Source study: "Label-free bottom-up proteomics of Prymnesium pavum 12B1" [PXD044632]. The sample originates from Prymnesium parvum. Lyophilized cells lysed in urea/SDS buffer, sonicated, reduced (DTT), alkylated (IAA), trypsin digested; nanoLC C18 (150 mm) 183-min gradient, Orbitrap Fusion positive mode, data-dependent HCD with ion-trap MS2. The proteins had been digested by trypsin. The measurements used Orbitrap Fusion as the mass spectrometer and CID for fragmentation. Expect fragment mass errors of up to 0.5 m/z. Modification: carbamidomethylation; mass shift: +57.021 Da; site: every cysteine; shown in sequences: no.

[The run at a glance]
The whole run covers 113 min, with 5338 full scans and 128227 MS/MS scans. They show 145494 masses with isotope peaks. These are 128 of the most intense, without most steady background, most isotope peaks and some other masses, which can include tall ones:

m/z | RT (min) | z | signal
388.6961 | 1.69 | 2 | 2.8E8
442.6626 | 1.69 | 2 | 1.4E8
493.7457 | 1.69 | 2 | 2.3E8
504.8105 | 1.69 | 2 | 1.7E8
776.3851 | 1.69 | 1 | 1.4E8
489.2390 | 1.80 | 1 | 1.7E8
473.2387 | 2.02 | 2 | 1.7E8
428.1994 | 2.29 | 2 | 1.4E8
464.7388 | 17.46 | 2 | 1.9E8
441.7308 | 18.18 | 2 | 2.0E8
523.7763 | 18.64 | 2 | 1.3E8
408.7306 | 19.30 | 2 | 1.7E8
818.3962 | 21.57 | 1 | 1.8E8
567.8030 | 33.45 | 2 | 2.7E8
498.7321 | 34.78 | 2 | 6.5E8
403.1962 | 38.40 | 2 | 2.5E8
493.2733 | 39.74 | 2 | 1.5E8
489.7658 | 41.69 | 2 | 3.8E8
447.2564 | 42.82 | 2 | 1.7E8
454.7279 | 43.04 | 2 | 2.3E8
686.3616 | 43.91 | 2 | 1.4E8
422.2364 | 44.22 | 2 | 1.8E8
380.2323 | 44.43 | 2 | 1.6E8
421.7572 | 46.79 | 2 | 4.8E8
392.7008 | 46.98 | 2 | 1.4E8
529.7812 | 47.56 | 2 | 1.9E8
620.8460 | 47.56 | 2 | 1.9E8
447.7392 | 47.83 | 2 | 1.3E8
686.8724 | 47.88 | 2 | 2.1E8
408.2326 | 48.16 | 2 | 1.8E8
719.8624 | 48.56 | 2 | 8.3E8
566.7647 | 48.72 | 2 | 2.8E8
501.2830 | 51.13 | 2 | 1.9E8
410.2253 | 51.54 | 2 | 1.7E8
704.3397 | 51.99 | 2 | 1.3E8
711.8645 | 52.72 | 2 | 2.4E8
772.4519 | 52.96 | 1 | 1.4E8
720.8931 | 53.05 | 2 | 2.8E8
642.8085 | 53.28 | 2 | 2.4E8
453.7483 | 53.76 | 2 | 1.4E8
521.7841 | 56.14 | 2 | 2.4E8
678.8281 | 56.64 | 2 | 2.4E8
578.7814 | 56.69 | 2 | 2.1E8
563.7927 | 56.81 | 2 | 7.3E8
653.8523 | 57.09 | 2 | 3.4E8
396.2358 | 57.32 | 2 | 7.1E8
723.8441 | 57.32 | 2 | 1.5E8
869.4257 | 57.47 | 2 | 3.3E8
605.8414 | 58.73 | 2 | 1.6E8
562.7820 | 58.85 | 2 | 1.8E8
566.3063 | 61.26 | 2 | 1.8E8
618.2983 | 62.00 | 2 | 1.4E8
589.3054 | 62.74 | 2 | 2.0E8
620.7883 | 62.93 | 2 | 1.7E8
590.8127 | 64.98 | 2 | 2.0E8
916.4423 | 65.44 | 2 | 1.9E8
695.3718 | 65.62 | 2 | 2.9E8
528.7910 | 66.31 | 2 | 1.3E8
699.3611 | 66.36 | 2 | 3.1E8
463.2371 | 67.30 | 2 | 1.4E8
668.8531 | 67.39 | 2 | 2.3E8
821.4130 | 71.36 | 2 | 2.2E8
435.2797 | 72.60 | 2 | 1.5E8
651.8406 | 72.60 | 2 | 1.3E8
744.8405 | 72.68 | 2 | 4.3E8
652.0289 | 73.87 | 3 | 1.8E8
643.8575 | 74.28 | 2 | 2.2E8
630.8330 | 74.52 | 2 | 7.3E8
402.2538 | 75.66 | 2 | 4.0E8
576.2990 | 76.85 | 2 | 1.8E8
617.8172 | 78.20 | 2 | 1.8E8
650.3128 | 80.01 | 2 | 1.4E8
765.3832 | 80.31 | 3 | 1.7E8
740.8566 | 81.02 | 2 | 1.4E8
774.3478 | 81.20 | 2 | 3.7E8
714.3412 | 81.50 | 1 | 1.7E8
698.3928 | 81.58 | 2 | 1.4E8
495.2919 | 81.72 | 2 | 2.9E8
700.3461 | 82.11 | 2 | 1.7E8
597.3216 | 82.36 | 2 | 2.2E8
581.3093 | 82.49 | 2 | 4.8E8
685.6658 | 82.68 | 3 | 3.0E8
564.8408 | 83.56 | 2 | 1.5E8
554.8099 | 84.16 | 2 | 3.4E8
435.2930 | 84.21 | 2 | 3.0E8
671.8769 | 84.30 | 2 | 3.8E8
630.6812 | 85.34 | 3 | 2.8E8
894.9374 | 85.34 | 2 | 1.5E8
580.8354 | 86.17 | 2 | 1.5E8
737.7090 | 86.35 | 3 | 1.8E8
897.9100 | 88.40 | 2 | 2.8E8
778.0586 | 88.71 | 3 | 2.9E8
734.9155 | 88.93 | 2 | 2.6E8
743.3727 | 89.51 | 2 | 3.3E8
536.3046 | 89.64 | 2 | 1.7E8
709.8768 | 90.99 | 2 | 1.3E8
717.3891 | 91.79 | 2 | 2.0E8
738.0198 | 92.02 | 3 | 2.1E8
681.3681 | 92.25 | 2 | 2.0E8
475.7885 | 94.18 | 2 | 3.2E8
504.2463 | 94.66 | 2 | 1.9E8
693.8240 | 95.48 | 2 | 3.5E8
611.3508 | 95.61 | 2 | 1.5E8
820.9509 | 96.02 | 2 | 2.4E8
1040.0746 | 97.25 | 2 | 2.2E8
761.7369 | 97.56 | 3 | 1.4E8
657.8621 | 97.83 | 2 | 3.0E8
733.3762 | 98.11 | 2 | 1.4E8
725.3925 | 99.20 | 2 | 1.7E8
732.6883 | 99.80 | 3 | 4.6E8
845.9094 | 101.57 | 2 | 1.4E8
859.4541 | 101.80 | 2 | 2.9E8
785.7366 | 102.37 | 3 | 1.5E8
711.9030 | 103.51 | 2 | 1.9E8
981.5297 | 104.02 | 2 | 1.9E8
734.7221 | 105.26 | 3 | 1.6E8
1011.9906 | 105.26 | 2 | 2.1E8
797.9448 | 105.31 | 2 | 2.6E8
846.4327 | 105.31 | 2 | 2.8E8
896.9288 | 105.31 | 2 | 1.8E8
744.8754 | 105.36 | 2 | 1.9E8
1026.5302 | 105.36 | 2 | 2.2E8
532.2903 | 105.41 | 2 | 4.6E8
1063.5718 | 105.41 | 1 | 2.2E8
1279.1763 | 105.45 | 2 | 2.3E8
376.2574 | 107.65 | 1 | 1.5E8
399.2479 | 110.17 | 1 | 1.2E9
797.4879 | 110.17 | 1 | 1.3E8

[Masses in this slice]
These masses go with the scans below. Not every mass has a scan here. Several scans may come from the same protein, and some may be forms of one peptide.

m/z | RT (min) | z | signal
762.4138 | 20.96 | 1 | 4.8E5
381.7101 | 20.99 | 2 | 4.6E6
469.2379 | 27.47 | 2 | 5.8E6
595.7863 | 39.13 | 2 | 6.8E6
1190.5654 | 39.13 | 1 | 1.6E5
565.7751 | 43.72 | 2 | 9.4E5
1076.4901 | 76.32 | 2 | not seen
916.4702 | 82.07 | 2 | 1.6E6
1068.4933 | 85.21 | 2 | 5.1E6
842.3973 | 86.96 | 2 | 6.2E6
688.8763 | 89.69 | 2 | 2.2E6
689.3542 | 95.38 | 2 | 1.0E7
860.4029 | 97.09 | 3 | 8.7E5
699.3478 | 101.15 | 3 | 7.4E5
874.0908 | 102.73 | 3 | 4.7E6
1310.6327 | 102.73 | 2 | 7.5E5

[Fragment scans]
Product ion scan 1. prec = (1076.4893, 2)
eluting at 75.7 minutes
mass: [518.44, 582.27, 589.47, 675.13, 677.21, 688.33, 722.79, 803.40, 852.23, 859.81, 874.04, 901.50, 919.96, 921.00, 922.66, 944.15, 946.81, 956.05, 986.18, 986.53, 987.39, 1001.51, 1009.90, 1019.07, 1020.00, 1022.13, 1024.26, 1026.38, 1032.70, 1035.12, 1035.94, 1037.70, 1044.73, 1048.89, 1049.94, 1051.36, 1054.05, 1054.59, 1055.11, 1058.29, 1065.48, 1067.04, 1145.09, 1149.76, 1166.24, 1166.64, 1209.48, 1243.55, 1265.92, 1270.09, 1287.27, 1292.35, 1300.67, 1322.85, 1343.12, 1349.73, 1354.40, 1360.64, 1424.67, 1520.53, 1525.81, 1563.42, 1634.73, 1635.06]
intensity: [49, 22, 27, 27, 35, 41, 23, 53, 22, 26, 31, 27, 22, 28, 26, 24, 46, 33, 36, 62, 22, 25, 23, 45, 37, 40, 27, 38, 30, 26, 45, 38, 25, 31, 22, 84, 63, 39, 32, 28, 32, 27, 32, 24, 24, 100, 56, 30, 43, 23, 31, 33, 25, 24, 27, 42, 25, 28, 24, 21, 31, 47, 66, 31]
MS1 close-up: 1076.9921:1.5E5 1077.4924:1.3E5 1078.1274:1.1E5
Labelled peaks: 518.44 y6 or b4 | 589.47 y7 | 688.33 y8 | 803.40 y9 | 901.50 y10-NH3 | 956.05 y19++ | 986.53 b9 | 987.39 b9 isotope | 1065.48 y11 | 1166.64 y12 | 1265.92 y13 | 1322.85 y14 | 1349.73 b12 | 1634.73 y17 or b15
Assignment: IQM[Oxidation]EPNTGVTFDDVAGADGAK
Confidence: 99%

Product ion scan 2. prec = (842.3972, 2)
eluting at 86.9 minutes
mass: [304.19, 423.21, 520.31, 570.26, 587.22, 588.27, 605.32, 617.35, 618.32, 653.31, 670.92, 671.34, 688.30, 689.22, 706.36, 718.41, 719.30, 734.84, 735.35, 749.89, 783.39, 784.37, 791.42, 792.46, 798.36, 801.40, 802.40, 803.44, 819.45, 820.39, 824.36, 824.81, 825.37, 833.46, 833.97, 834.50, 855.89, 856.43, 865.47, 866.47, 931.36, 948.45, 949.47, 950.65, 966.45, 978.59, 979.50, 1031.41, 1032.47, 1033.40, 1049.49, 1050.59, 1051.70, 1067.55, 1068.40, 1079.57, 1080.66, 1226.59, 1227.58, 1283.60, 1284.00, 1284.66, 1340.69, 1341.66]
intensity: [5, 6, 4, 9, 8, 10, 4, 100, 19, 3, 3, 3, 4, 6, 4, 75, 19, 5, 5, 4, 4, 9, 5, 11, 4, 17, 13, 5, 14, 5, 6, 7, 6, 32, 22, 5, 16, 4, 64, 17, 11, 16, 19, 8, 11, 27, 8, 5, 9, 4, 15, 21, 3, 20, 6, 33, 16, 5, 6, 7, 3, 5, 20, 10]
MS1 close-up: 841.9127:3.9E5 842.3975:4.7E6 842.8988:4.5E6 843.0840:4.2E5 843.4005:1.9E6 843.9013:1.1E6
Labelled peaks: 304.19 y2 | 520.31 y4 | 587.22 b7-H2O | 588.27 b7-NH3 | 605.32 b7 | 617.35 y5 | 618.32 y5 isotope | 670.92 y12++ | 688.30 b8-H2O | 706.36 b8 | 718.41 y6 | 719.30 y6 isotope | 734.84 y14++ | 791.42 a9 | 801.40 b9-H2O | 819.45 b9 | 820.39 b9 isotope | 833.46 precursor-H2O++ | 865.47 y7 | 866.47 y7 isotope | 948.45 b10-H2O | 949.47 b10-NH3 | 950.65 b10-NH3 isotope | 966.45 b10 | 978.59 y8 | 979.50 y8 isotope | 1049.49 b11-H2O | 1050.59 b11-NH3 | 1051.70 b11-NH3 isotope | 1067.55 b11 | 1068.40 b11 isotope | 1079.57 y9 | 1080.66 y9 isotope | 1226.59 y10 | 1283.60 y11 | 1340.69 y12 | 1341.66 y12 isotope
Assignment: TNGAGGFTLFTPSEER
Confidence: 99%

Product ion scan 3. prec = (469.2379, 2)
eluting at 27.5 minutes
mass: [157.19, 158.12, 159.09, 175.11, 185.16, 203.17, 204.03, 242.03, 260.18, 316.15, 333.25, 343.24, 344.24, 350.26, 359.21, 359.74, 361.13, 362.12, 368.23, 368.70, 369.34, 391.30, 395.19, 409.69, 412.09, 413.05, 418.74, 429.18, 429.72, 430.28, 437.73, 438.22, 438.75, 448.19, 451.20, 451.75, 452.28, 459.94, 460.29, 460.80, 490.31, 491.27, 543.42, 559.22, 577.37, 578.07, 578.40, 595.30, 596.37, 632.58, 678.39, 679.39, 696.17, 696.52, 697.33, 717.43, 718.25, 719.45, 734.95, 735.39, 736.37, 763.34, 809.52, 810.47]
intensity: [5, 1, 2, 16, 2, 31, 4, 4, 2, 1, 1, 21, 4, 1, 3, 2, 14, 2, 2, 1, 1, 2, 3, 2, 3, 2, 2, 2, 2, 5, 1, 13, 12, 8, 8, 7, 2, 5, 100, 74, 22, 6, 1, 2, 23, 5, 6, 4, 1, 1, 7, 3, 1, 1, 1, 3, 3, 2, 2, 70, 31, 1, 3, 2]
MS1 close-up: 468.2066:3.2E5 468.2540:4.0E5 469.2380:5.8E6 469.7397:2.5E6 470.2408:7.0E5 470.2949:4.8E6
Labelled peaks: 157.19 y1-H2O | 175.11 y1 or a2 | 185.16 b2-H2O | 203.17 b2 | 260.18 b3 | 343.24 y3 | 361.13 b4 | 362.12 b4 isotope | 430.28 b5-H2O | 448.19 b5 | 460.29 precursor-H2O++ | 490.31 y4 | 491.27 y4 isotope | 577.37 y5 | 595.30 b6 | 596.37 b6 isotope | 678.39 y6 | 679.39 y6 isotope | 717.43 y7-H2O | 735.39 y7 | 736.37 y7 isotope
Assignment: TTGTSFPAR
Confidence: 99%

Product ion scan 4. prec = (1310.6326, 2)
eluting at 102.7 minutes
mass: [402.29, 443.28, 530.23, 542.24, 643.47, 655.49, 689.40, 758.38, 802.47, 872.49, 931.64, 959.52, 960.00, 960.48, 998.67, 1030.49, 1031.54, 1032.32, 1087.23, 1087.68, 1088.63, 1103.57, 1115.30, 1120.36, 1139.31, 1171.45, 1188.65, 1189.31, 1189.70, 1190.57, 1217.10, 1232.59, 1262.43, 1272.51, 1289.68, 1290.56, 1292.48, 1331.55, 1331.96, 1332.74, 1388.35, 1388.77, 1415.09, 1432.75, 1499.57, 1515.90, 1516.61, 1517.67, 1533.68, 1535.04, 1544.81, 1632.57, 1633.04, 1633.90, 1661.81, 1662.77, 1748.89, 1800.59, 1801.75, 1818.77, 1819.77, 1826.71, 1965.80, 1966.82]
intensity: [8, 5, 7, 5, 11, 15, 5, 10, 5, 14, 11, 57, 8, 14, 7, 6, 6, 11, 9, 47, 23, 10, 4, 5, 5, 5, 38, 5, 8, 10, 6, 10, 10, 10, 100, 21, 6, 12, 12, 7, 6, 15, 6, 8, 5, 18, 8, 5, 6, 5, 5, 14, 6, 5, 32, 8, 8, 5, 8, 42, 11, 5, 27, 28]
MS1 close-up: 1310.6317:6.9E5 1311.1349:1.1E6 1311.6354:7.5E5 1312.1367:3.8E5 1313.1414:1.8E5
Labelled peaks: 402.29 y3 | 530.23 y4 | 542.24 b5 | 643.47 y5 | 655.49 b6 | 758.38 y6 | 802.47 b7 | 872.49 y7 | 959.52 y8 | 1030.49 y9 | 1087.68 y10 | 1088.63 y10 isotope | 1103.57 b10 | 1188.65 y11 | 1232.59 b11 | 1272.51 y12-NH3 | 1289.68 y12 | 1290.56 y12 isotope | 1331.55 b12 | 1388.77 y13 | 1432.75 b13 | 1515.90 b14-H2O | 1533.68 b14 | 1632.57 y15 | 1661.81 b16 | 1662.77 b16 isotope | 1748.89 b17 | 1801.75 y17-NH3 | 1818.77 y17 | 1819.77 y17 isotope | 1965.80 y18 | 1966.82 y18 isotope
Assignment: VAEELIFGEDEVTTGASNDLQQVR
Confidence: 99%

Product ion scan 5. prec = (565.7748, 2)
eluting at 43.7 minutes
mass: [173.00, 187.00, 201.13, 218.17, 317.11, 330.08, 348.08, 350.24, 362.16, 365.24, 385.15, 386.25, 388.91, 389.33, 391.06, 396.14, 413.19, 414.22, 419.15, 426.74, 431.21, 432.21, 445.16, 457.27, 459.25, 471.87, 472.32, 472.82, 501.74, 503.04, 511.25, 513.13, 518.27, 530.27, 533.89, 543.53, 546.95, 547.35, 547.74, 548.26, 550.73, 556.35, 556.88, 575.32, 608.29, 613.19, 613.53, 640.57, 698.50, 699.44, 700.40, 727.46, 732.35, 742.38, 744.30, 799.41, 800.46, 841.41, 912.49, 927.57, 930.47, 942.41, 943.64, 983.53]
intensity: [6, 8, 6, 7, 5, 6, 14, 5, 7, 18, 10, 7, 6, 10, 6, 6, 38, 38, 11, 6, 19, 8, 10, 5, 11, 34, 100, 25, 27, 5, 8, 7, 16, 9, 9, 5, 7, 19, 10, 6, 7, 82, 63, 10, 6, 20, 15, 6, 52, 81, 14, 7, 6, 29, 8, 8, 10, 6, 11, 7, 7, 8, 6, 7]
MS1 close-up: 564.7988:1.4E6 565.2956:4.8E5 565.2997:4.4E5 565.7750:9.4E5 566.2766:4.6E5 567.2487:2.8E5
Labelled peaks: 362.16 y4 | 389.33 b4 | 445.16 y9++ | 459.25 y5 | 501.74 y10++ | 518.27 b5 | 556.35 y6 | 556.88 precursor-H2O++ | 575.32 b6 | 613.53 y7 | 742.38 y8 | 927.57 b10
Assignment: GALM[Oxidation]EGPPGTGK
Confidence: 99%

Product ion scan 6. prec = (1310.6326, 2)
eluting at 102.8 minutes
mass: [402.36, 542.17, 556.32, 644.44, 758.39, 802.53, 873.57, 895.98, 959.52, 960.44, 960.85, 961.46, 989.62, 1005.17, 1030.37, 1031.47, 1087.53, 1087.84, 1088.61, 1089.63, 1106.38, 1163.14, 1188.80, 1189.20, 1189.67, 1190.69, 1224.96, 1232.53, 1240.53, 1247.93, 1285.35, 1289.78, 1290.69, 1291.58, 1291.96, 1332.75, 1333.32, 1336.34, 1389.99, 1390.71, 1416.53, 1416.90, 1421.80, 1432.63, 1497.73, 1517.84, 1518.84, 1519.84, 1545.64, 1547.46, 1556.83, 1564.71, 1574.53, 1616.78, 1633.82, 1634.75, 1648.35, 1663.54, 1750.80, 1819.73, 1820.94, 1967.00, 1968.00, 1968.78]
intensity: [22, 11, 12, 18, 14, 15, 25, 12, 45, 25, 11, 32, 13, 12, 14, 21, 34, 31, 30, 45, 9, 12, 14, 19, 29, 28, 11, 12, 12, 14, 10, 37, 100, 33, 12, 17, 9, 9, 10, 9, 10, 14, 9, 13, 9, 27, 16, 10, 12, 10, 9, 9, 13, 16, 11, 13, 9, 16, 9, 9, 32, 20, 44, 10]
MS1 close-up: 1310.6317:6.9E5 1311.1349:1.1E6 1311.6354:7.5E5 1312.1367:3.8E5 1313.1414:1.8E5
Same precursor as scan 4 and at about the same time. Recurring here: that scan's b13, y3, y6, y8, y9, y10, y11 and y12.
Labelled peaks: 402.36 y3 | 542.17 b5 | 758.39 y6 | 802.53 b7 | 959.52 y8 | 960.44 y8 isotope | 1030.37 y9 | 1087.53 y10 | 1188.80 y11 | 1232.53 b11 | 1289.78 y12 | 1432.63 b13 | 1517.84 y14 | 1518.84 y14 isotope
Assignment: VAEELIFGEDEVTTGASNDLQQVR
Confidence: 90%

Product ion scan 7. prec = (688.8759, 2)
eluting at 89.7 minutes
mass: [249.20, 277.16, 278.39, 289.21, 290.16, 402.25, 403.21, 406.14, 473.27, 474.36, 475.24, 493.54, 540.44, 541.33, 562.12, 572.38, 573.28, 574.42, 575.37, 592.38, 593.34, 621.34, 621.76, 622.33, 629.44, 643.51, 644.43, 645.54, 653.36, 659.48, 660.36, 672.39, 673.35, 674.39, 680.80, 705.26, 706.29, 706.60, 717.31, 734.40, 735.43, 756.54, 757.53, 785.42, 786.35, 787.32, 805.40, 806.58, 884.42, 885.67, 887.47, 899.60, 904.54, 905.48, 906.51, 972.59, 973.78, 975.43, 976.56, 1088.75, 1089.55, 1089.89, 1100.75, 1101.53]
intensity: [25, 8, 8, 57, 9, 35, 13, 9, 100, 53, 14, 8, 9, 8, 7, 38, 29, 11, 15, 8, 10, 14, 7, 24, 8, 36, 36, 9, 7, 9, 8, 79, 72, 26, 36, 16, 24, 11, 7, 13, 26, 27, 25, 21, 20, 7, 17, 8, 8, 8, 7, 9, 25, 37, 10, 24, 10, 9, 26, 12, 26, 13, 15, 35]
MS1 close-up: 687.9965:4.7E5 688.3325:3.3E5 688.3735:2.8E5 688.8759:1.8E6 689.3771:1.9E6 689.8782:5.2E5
Labelled peaks: 249.20 a2 | 277.16 b2 | 289.21 y3 | 402.25 y4 | 403.21 y4 isotope | 406.14 b3 | 473.27 y5 | 572.38 y6 | 593.34 a5 | 621.34 b5 | 643.51 y7 | 680.80 precursor-NH3++ | 717.31 b6-NH3 | 734.40 b6 | 756.54 y8 | 805.40 b7 | 806.58 b7 isotope | 887.47 b8-NH3 | 904.54 b8 | 975.43 b9 | 1088.75 b10 | 1100.75 y11
Assignment: YLESQLAVALGGR
Confidence: 99%

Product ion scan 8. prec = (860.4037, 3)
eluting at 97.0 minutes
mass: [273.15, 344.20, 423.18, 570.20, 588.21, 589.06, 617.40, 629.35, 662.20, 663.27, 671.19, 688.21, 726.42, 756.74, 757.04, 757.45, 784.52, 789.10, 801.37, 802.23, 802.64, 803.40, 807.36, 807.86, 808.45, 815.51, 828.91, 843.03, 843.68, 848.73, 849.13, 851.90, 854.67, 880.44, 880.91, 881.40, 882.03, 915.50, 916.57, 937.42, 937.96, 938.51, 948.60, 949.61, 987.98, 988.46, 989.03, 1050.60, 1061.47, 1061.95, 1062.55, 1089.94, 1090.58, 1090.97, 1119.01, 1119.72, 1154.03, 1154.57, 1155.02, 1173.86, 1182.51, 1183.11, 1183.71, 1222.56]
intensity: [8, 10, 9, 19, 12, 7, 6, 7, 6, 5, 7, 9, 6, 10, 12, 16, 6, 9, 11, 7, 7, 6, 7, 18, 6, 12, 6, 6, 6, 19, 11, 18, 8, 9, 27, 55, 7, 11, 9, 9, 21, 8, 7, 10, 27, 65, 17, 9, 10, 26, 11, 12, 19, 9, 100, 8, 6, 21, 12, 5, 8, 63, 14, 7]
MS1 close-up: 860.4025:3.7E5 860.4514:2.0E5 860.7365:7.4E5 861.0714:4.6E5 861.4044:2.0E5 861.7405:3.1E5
Labelled peaks: 273.15 b3 | 344.20 b4 | 588.21 b7-NH3 | 617.40 b13-H2O++ | 688.21 b8-H2O | 757.04 y13++ | 789.10 y22+++ | 801.37 y7 | 802.23 y7 isotope | 807.86 y14++ | 854.67 precursor-H2O+++ | 881.40 y15++ | 937.42 y16++ | 948.60 b10-H2O | 988.46 y17++ | 1061.95 y18++ | 1089.94 y19++ | 1119.01 y20++ | 1154.03 y21++ | 1182.51 y22++ or y10-NH3
Assignment: TNGAGGFTLFTPSEERLESGMYSK
Confidence: 99%

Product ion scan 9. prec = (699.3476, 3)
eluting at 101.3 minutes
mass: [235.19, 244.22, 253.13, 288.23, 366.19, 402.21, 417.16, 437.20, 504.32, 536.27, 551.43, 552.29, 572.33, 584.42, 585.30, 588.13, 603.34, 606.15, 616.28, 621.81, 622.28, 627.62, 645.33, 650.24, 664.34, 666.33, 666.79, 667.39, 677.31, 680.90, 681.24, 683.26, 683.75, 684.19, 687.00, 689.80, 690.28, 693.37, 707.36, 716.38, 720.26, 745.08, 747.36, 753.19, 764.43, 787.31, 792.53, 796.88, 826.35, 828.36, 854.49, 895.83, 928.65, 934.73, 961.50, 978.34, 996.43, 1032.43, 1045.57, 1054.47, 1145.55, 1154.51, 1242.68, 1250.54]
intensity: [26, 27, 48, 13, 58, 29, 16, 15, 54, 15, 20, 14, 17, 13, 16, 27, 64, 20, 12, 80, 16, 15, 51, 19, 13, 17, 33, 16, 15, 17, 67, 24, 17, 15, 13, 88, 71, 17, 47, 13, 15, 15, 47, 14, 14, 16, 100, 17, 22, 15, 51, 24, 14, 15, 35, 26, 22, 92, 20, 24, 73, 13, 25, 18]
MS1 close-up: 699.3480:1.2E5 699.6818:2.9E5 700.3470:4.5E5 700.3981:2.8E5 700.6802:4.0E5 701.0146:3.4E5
Labelled peaks: 235.19 b2-H2O | 253.13 b2 | 288.23 y2 | 417.16 y3 | 504.32 y4 | 603.34 y5 | 621.81 y12++ | 693.37 precursor-H2O+++ | 707.36 b6 | 716.38 y6 | 747.36 b14++ | 796.88 b15++ | 854.49 b7 | 961.50 b18++ | 1145.55 y11 | 1242.68 y12
Assignment: DHQVNIFPGGDAELVSELR
Confidence: 99%

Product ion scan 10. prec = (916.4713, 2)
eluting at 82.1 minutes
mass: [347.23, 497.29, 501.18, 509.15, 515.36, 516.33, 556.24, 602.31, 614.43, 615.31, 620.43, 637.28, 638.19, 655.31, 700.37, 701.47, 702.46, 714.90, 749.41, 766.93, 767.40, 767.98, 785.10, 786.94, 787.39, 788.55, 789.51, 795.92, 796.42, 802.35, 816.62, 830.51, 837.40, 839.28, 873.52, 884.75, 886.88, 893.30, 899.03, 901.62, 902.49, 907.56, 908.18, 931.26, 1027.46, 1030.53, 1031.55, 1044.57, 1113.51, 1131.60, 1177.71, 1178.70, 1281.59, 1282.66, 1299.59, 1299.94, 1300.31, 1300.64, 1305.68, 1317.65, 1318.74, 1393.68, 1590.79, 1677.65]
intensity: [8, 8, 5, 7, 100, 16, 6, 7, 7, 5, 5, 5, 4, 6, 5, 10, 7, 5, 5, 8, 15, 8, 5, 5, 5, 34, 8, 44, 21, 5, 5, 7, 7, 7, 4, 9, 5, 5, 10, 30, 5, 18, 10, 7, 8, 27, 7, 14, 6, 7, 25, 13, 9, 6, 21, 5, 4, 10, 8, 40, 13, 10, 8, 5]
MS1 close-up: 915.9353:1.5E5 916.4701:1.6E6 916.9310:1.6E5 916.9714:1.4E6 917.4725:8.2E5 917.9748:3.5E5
Labelled peaks: 347.23 y3 | 497.29 y5-H2O | 509.15 b6-H2O | 515.36 y5 | 516.33 y5 isotope | 614.43 y6 | 637.28 b7-H2O | 655.31 b7 | 701.47 y7 | 786.94 y15-H2O++ | 788.55 y8 | 789.51 y8 isotope | 795.92 y15++ | 802.35 b8 | 830.51 y16-H2O++ | 901.62 y9 | 902.49 y9 isotope | 907.56 precursor-H2O++ | 1027.46 b10-NH3 | 1030.53 y10 | 1031.55 y10 isotope | 1044.57 b10 | 1113.51 b11-H2O | 1131.60 b11 | 1177.71 y11 | 1178.70 y11 isotope | 1299.59 b13-H2O | 1305.68 y12 | 1317.65 b13 | 1318.74 b13 isotope | 1590.79 y15
Assignment: GPSPTSQFELSSVPATVK
Confidence: 99%

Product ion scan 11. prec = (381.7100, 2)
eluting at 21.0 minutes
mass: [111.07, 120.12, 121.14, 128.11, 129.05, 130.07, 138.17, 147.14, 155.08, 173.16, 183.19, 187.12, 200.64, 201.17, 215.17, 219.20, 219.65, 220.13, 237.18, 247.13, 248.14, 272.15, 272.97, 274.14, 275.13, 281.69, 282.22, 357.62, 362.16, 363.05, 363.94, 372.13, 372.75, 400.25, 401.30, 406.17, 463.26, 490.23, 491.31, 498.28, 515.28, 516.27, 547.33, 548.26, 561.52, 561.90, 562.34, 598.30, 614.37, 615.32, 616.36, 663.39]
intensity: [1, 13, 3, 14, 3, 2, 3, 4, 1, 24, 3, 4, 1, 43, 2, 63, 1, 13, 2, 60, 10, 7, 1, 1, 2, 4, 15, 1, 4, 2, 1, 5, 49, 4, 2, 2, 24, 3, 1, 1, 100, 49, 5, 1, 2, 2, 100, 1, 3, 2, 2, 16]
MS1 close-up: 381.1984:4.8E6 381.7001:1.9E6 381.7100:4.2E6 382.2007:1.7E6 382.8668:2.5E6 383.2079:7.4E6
Labelled peaks: 147.14 y1 | 173.16 a2 | 183.19 b2-H2O | 201.17 b2 | 272.15 a3 | 281.69 y5++ | 282.22 b3-H2O | 372.75 precursor-H2O++ | 463.26 y4 | 562.34 y5 | 616.36 b6 | 663.39 y6
Assignment: VTVGMQK
Confidence: 95%

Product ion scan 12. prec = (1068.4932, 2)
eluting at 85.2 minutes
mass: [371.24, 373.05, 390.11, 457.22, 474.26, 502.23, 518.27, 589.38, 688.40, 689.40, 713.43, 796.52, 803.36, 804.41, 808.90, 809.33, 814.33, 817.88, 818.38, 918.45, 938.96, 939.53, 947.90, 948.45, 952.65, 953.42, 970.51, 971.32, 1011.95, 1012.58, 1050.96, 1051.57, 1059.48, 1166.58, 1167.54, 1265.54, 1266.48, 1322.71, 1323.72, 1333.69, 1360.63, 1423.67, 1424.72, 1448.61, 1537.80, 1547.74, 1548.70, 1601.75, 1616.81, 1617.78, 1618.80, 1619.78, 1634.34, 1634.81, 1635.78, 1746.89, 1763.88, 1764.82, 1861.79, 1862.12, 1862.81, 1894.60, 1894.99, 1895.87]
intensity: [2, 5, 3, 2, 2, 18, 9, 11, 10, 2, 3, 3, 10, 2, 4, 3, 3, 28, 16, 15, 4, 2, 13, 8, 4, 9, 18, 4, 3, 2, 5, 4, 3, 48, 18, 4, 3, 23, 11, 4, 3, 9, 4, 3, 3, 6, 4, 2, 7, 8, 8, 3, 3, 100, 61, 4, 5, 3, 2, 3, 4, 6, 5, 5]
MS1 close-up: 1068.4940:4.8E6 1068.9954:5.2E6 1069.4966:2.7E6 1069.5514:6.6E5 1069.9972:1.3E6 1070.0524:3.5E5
Relative to scan 1, this peptide measures about 15.99 Da lighter. Recurring here: scan 1's y7, y8, y9, y12, y13 and y14. Shifted by that mass, divided by the ion's charge: scan 1's b9 to 970.51, b12 to 1333.69, y19++ to 947.90.
Labelled peaks: 390.11 y4 | 474.26 a4 | 502.23 b4 | 518.27 y6 | 589.38 y7 | 688.40 y8 | 689.40 y8 isotope | 713.43 b6 | 796.52 b7-H2O | 803.36 y9 | 804.41 y9 isotope | 808.90 y17-H2O++ | 814.33 b7 | 817.88 y17++ | 918.45 y10 | 938.96 y19-H2O++ | 947.90 y19++ | 953.42 b9-NH3 | 970.51 b9 | 971.32 b9 isotope | 1011.95 y20++ | 1166.58 y12 | 1167.54 y12 isotope | 1265.54 y13 | 1266.48 y13 isotope | 1322.71 y14 | 1323.72 y14 isotope | 1333.69 b12 | 1423.67 y15 | 1424.72 y15 isotope | 1448.61 b13 | 1537.80 y16 | 1547.74 b14 | 1548.70 b14 isotope | 1601.75 b15-NH3 | 1616.81 y17-H2O | 1617.78 y17-NH3 | 1618.80 b15 | 1619.78 b15 isotope | 1634.81 y17 | 1635.78 y17 isotope | 1763.88 y18 | 1764.82 y18 isotope | 1861.79 b18 | 1894.99 y19 | 1895.87 y19 isotope
Assignment: IQMEPNTGVTFDDVAGADGAK
Confidence: 99%

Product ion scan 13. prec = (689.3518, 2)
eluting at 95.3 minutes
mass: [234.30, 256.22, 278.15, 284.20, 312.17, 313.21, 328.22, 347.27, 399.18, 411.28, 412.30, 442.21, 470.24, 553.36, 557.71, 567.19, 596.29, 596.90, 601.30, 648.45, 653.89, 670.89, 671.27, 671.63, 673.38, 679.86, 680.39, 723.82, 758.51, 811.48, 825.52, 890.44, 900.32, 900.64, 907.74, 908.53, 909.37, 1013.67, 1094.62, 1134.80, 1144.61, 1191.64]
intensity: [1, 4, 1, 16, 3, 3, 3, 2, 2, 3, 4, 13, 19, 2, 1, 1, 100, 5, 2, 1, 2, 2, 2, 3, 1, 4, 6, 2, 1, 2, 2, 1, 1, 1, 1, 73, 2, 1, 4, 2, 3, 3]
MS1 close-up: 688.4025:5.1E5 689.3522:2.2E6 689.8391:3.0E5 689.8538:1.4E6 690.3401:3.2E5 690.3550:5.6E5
Labelled peaks: 256.22 a3 | 284.20 b3 | 347.27 y3 | 442.21 a4 | 470.24 b4 | 596.29 y10++ | 680.39 precursor-H2O++ | 811.48 y7 | 908.53 y8 | 909.37 y8 isotope | 1094.62 y9 | 1144.61 b10 | 1191.64 y10
Assignment: ADPWPYSTLISK
Confidence: 99%

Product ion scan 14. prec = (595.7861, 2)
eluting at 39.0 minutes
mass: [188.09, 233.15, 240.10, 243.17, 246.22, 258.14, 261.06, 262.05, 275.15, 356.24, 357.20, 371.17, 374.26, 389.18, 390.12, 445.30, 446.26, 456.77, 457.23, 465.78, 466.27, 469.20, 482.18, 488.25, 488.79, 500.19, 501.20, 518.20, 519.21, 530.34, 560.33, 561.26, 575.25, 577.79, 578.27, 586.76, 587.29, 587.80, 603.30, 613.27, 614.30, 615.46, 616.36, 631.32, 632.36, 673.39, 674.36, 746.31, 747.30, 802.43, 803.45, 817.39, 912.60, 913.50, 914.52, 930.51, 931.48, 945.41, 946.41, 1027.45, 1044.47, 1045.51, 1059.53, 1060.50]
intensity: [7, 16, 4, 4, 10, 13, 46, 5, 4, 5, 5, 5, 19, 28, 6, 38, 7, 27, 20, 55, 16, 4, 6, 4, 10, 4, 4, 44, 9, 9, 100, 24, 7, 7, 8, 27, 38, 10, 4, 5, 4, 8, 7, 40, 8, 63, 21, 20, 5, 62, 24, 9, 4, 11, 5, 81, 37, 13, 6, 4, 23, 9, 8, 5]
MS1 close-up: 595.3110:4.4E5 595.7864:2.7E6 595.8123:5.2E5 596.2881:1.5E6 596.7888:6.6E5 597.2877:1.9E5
Labelled peaks: 233.15 a2 | 243.17 b2-H2O | 246.22 y2 | 261.06 b2 | 356.24 y3-H2O | 357.20 y3-NH3 | 371.17 b3-H2O | 374.26 y3 | 389.18 b3 | 390.12 b3 isotope | 445.30 y4 | 446.26 y4 isotope | 456.77 y8-H2O++ | 465.78 y8++ | 500.19 b4-H2O | 501.20 b4-NH3 | 518.20 b4 | 519.21 b4 isotope | 530.34 y9++ | 560.33 y5 | 561.26 y5 isotope | 586.76 precursor-H2O++ | 603.30 a5 | 613.27 b5-H2O | 631.32 b5 | 632.36 b5 isotope | 673.39 y6 | 674.36 y6 isotope | 746.31 b6 | 747.30 b6 isotope | 802.43 y7 | 803.45 y7 isotope | 817.39 b7 | 912.60 y8-H2O | 913.50 y8-NH3 | 914.52 y8-NH3 isotope | 930.51 y8 | 931.48 y8 isotope | 945.41 b8 | 946.41 b8 isotope | 1027.45 b9-NH3 | 1044.47 b9 | 1045.51 b9 isotope | 1059.53 y9 | 1060.50 y9 isotope
Assignment: MEQEIDAQVK
Confidence: 99%

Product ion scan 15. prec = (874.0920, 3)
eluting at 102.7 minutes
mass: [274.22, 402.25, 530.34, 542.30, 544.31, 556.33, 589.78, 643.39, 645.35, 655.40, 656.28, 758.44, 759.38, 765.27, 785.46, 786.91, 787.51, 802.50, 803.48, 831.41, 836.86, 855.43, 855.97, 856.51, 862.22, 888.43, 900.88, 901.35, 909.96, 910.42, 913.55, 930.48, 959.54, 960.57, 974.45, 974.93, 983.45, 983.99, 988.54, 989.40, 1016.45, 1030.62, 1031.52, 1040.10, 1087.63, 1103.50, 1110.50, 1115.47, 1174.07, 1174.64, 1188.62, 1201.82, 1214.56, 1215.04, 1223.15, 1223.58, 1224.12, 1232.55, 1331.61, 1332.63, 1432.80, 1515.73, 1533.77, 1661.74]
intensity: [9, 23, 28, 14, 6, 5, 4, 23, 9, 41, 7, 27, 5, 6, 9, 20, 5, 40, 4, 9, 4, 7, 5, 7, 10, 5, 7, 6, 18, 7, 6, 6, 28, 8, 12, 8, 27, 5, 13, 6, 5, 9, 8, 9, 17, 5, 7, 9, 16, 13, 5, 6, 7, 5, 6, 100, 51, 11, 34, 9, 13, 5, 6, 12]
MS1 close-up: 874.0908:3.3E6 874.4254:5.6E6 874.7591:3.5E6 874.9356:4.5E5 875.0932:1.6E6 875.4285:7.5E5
Same neutral mass as scan 4, in a different charge state and at about the same time. Shared peaks include that scan's y3, y4, y5, y6, y8, y9, y10 and y11.
Labelled peaks: 274.22 y2 | 402.25 y3 | 530.34 y4 | 542.30 b5 | 544.31 y10++ | 643.39 y5 | 645.35 y12++ | 655.40 b6 | 656.28 b6 isotope | 758.44 y6 | 785.46 b7-NH3 | 786.91 b15-H2O++ | 802.50 b7 | 803.48 b7 isotope | 831.41 b16++ | 855.43 y7-NH3 | 909.96 y17++ | 959.54 y8 | 974.45 y18-H2O++ | 983.45 y18++ | 988.54 b9 | 1030.62 y9 | 1040.10 y19++ | 1087.63 y10 | 1103.50 b10 | 1174.07 b22++ | 1188.62 y11 | 1223.58 b23++ | 1232.55 b11 | 1331.61 b12 | 1332.63 b12 isotope | 1432.80 b13 | 1515.73 b14-H2O | 1533.77 b14 | 1661.74 b16
Assignment: VAEELIFGEDEVTTGASNDLQQVR
Confidence: 99%

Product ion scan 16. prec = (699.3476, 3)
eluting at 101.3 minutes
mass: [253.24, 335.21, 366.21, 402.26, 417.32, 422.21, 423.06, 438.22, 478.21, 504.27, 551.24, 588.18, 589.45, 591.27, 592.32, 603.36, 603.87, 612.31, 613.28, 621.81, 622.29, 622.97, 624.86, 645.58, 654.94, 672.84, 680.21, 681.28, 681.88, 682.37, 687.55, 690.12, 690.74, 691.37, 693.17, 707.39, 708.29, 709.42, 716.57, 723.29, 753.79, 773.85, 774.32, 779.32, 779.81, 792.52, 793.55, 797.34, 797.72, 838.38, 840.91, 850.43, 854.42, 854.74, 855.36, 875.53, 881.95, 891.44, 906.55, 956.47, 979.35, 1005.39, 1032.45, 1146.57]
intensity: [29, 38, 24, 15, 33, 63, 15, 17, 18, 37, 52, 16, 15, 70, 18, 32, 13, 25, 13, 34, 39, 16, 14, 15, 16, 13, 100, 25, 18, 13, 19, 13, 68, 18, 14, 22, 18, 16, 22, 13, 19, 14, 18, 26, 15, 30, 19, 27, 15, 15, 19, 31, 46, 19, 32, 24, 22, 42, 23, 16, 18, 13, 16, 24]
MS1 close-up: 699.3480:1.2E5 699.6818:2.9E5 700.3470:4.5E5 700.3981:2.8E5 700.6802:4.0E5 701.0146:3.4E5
Same precursor as scan 9 and at about the same time. Recurring here: that scan's b6, b7, y3, y4, y5, y6 and y12++.
Labelled peaks: 417.32 y3 | 504.27 y4 | 591.27 b11++ | 603.36 y5 | 622.29 y12++ | 681.88 b13-H2O++ | 690.74 b13++ | 707.39 b6 | 716.57 y6 | 854.42 b7
Assignment: DHQVNIFPGGDAELVSELR
Confidence: 99%

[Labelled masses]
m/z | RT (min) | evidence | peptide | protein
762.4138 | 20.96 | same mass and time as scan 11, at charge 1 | VTVGMQK | AAA+ ATPase domain-containing protein (A0AB34JR43)
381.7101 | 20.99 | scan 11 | VTVGMQK | AAA+ ATPase domain-containing protein (A0AB34JR43)
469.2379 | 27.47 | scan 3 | TTGTSFPAR | AAA+ ATPase domain-containing protein (A0AB34JR43)
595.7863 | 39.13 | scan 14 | MEQEIDAQVK | AAA+ ATPase domain-containing protein (A0AB34JR43)
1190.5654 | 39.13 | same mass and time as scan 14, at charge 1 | MEQEIDAQVK | AAA+ ATPase domain-containing protein (A0AB34JR43)
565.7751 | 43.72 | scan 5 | GALM[Oxidation]EGPPGTGK | AAA+ ATPase domain-containing protein (A0AB34JR43)
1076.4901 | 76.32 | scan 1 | IQM[Oxidation]EPNTGVTFDDVAGADGAK | AAA+ ATPase domain-containing protein (A0AB34JR43)
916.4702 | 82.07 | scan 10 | GPSPTSQFELSSVPATVK | Phospholipase C (A0AB34K890)
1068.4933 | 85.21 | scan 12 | IQMEPNTGVTFDDVAGADGAK | AAA+ ATPase domain-containing protein (A0AB34JR43)
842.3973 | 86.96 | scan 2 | TNGAGGFTLFTPSEER | AAA+ ATPase domain-containing protein (A0AB34JR43)
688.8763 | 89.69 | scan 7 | YLESQLAVALGGR | AAA+ ATPase domain-containing protein (A0AB34JR43)
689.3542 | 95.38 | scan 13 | ADPWPYSTLISK | AAA+ ATPase domain-containing protein (A0AB34JR43)
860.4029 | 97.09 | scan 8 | TNGAGGFTLFTPSEERLESGMYSK | AAA+ ATPase domain-containing protein (A0AB34JR43)
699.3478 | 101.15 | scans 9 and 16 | DHQVNIFPGGDAELVSELR | AAA+ ATPase domain-containing protein (A0AB34JR43)
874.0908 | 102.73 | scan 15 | VAEELIFGEDEVTTGASNDLQQVR | AAA+ ATPase domain-containing protein (A0AB34JR43)
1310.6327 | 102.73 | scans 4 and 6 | VAEELIFGEDEVTTGASNDLQQVR | AAA+ ATPase domain-containing protein (A0AB34JR43)

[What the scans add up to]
- Scans 1, 2, 3, 4, 5, 6, 7, 8, 9, 11, 12, 13, 14, 15 and 16: 11 peptides of AAA+ ATPase domain-containing protein (AB1Y20_018915, A0AB34JR43). These scans cover residues 63-74, 101-119, 189-209, 235-246, 445-460, 493-516, 518-554 and 596-605 of its 659 residues.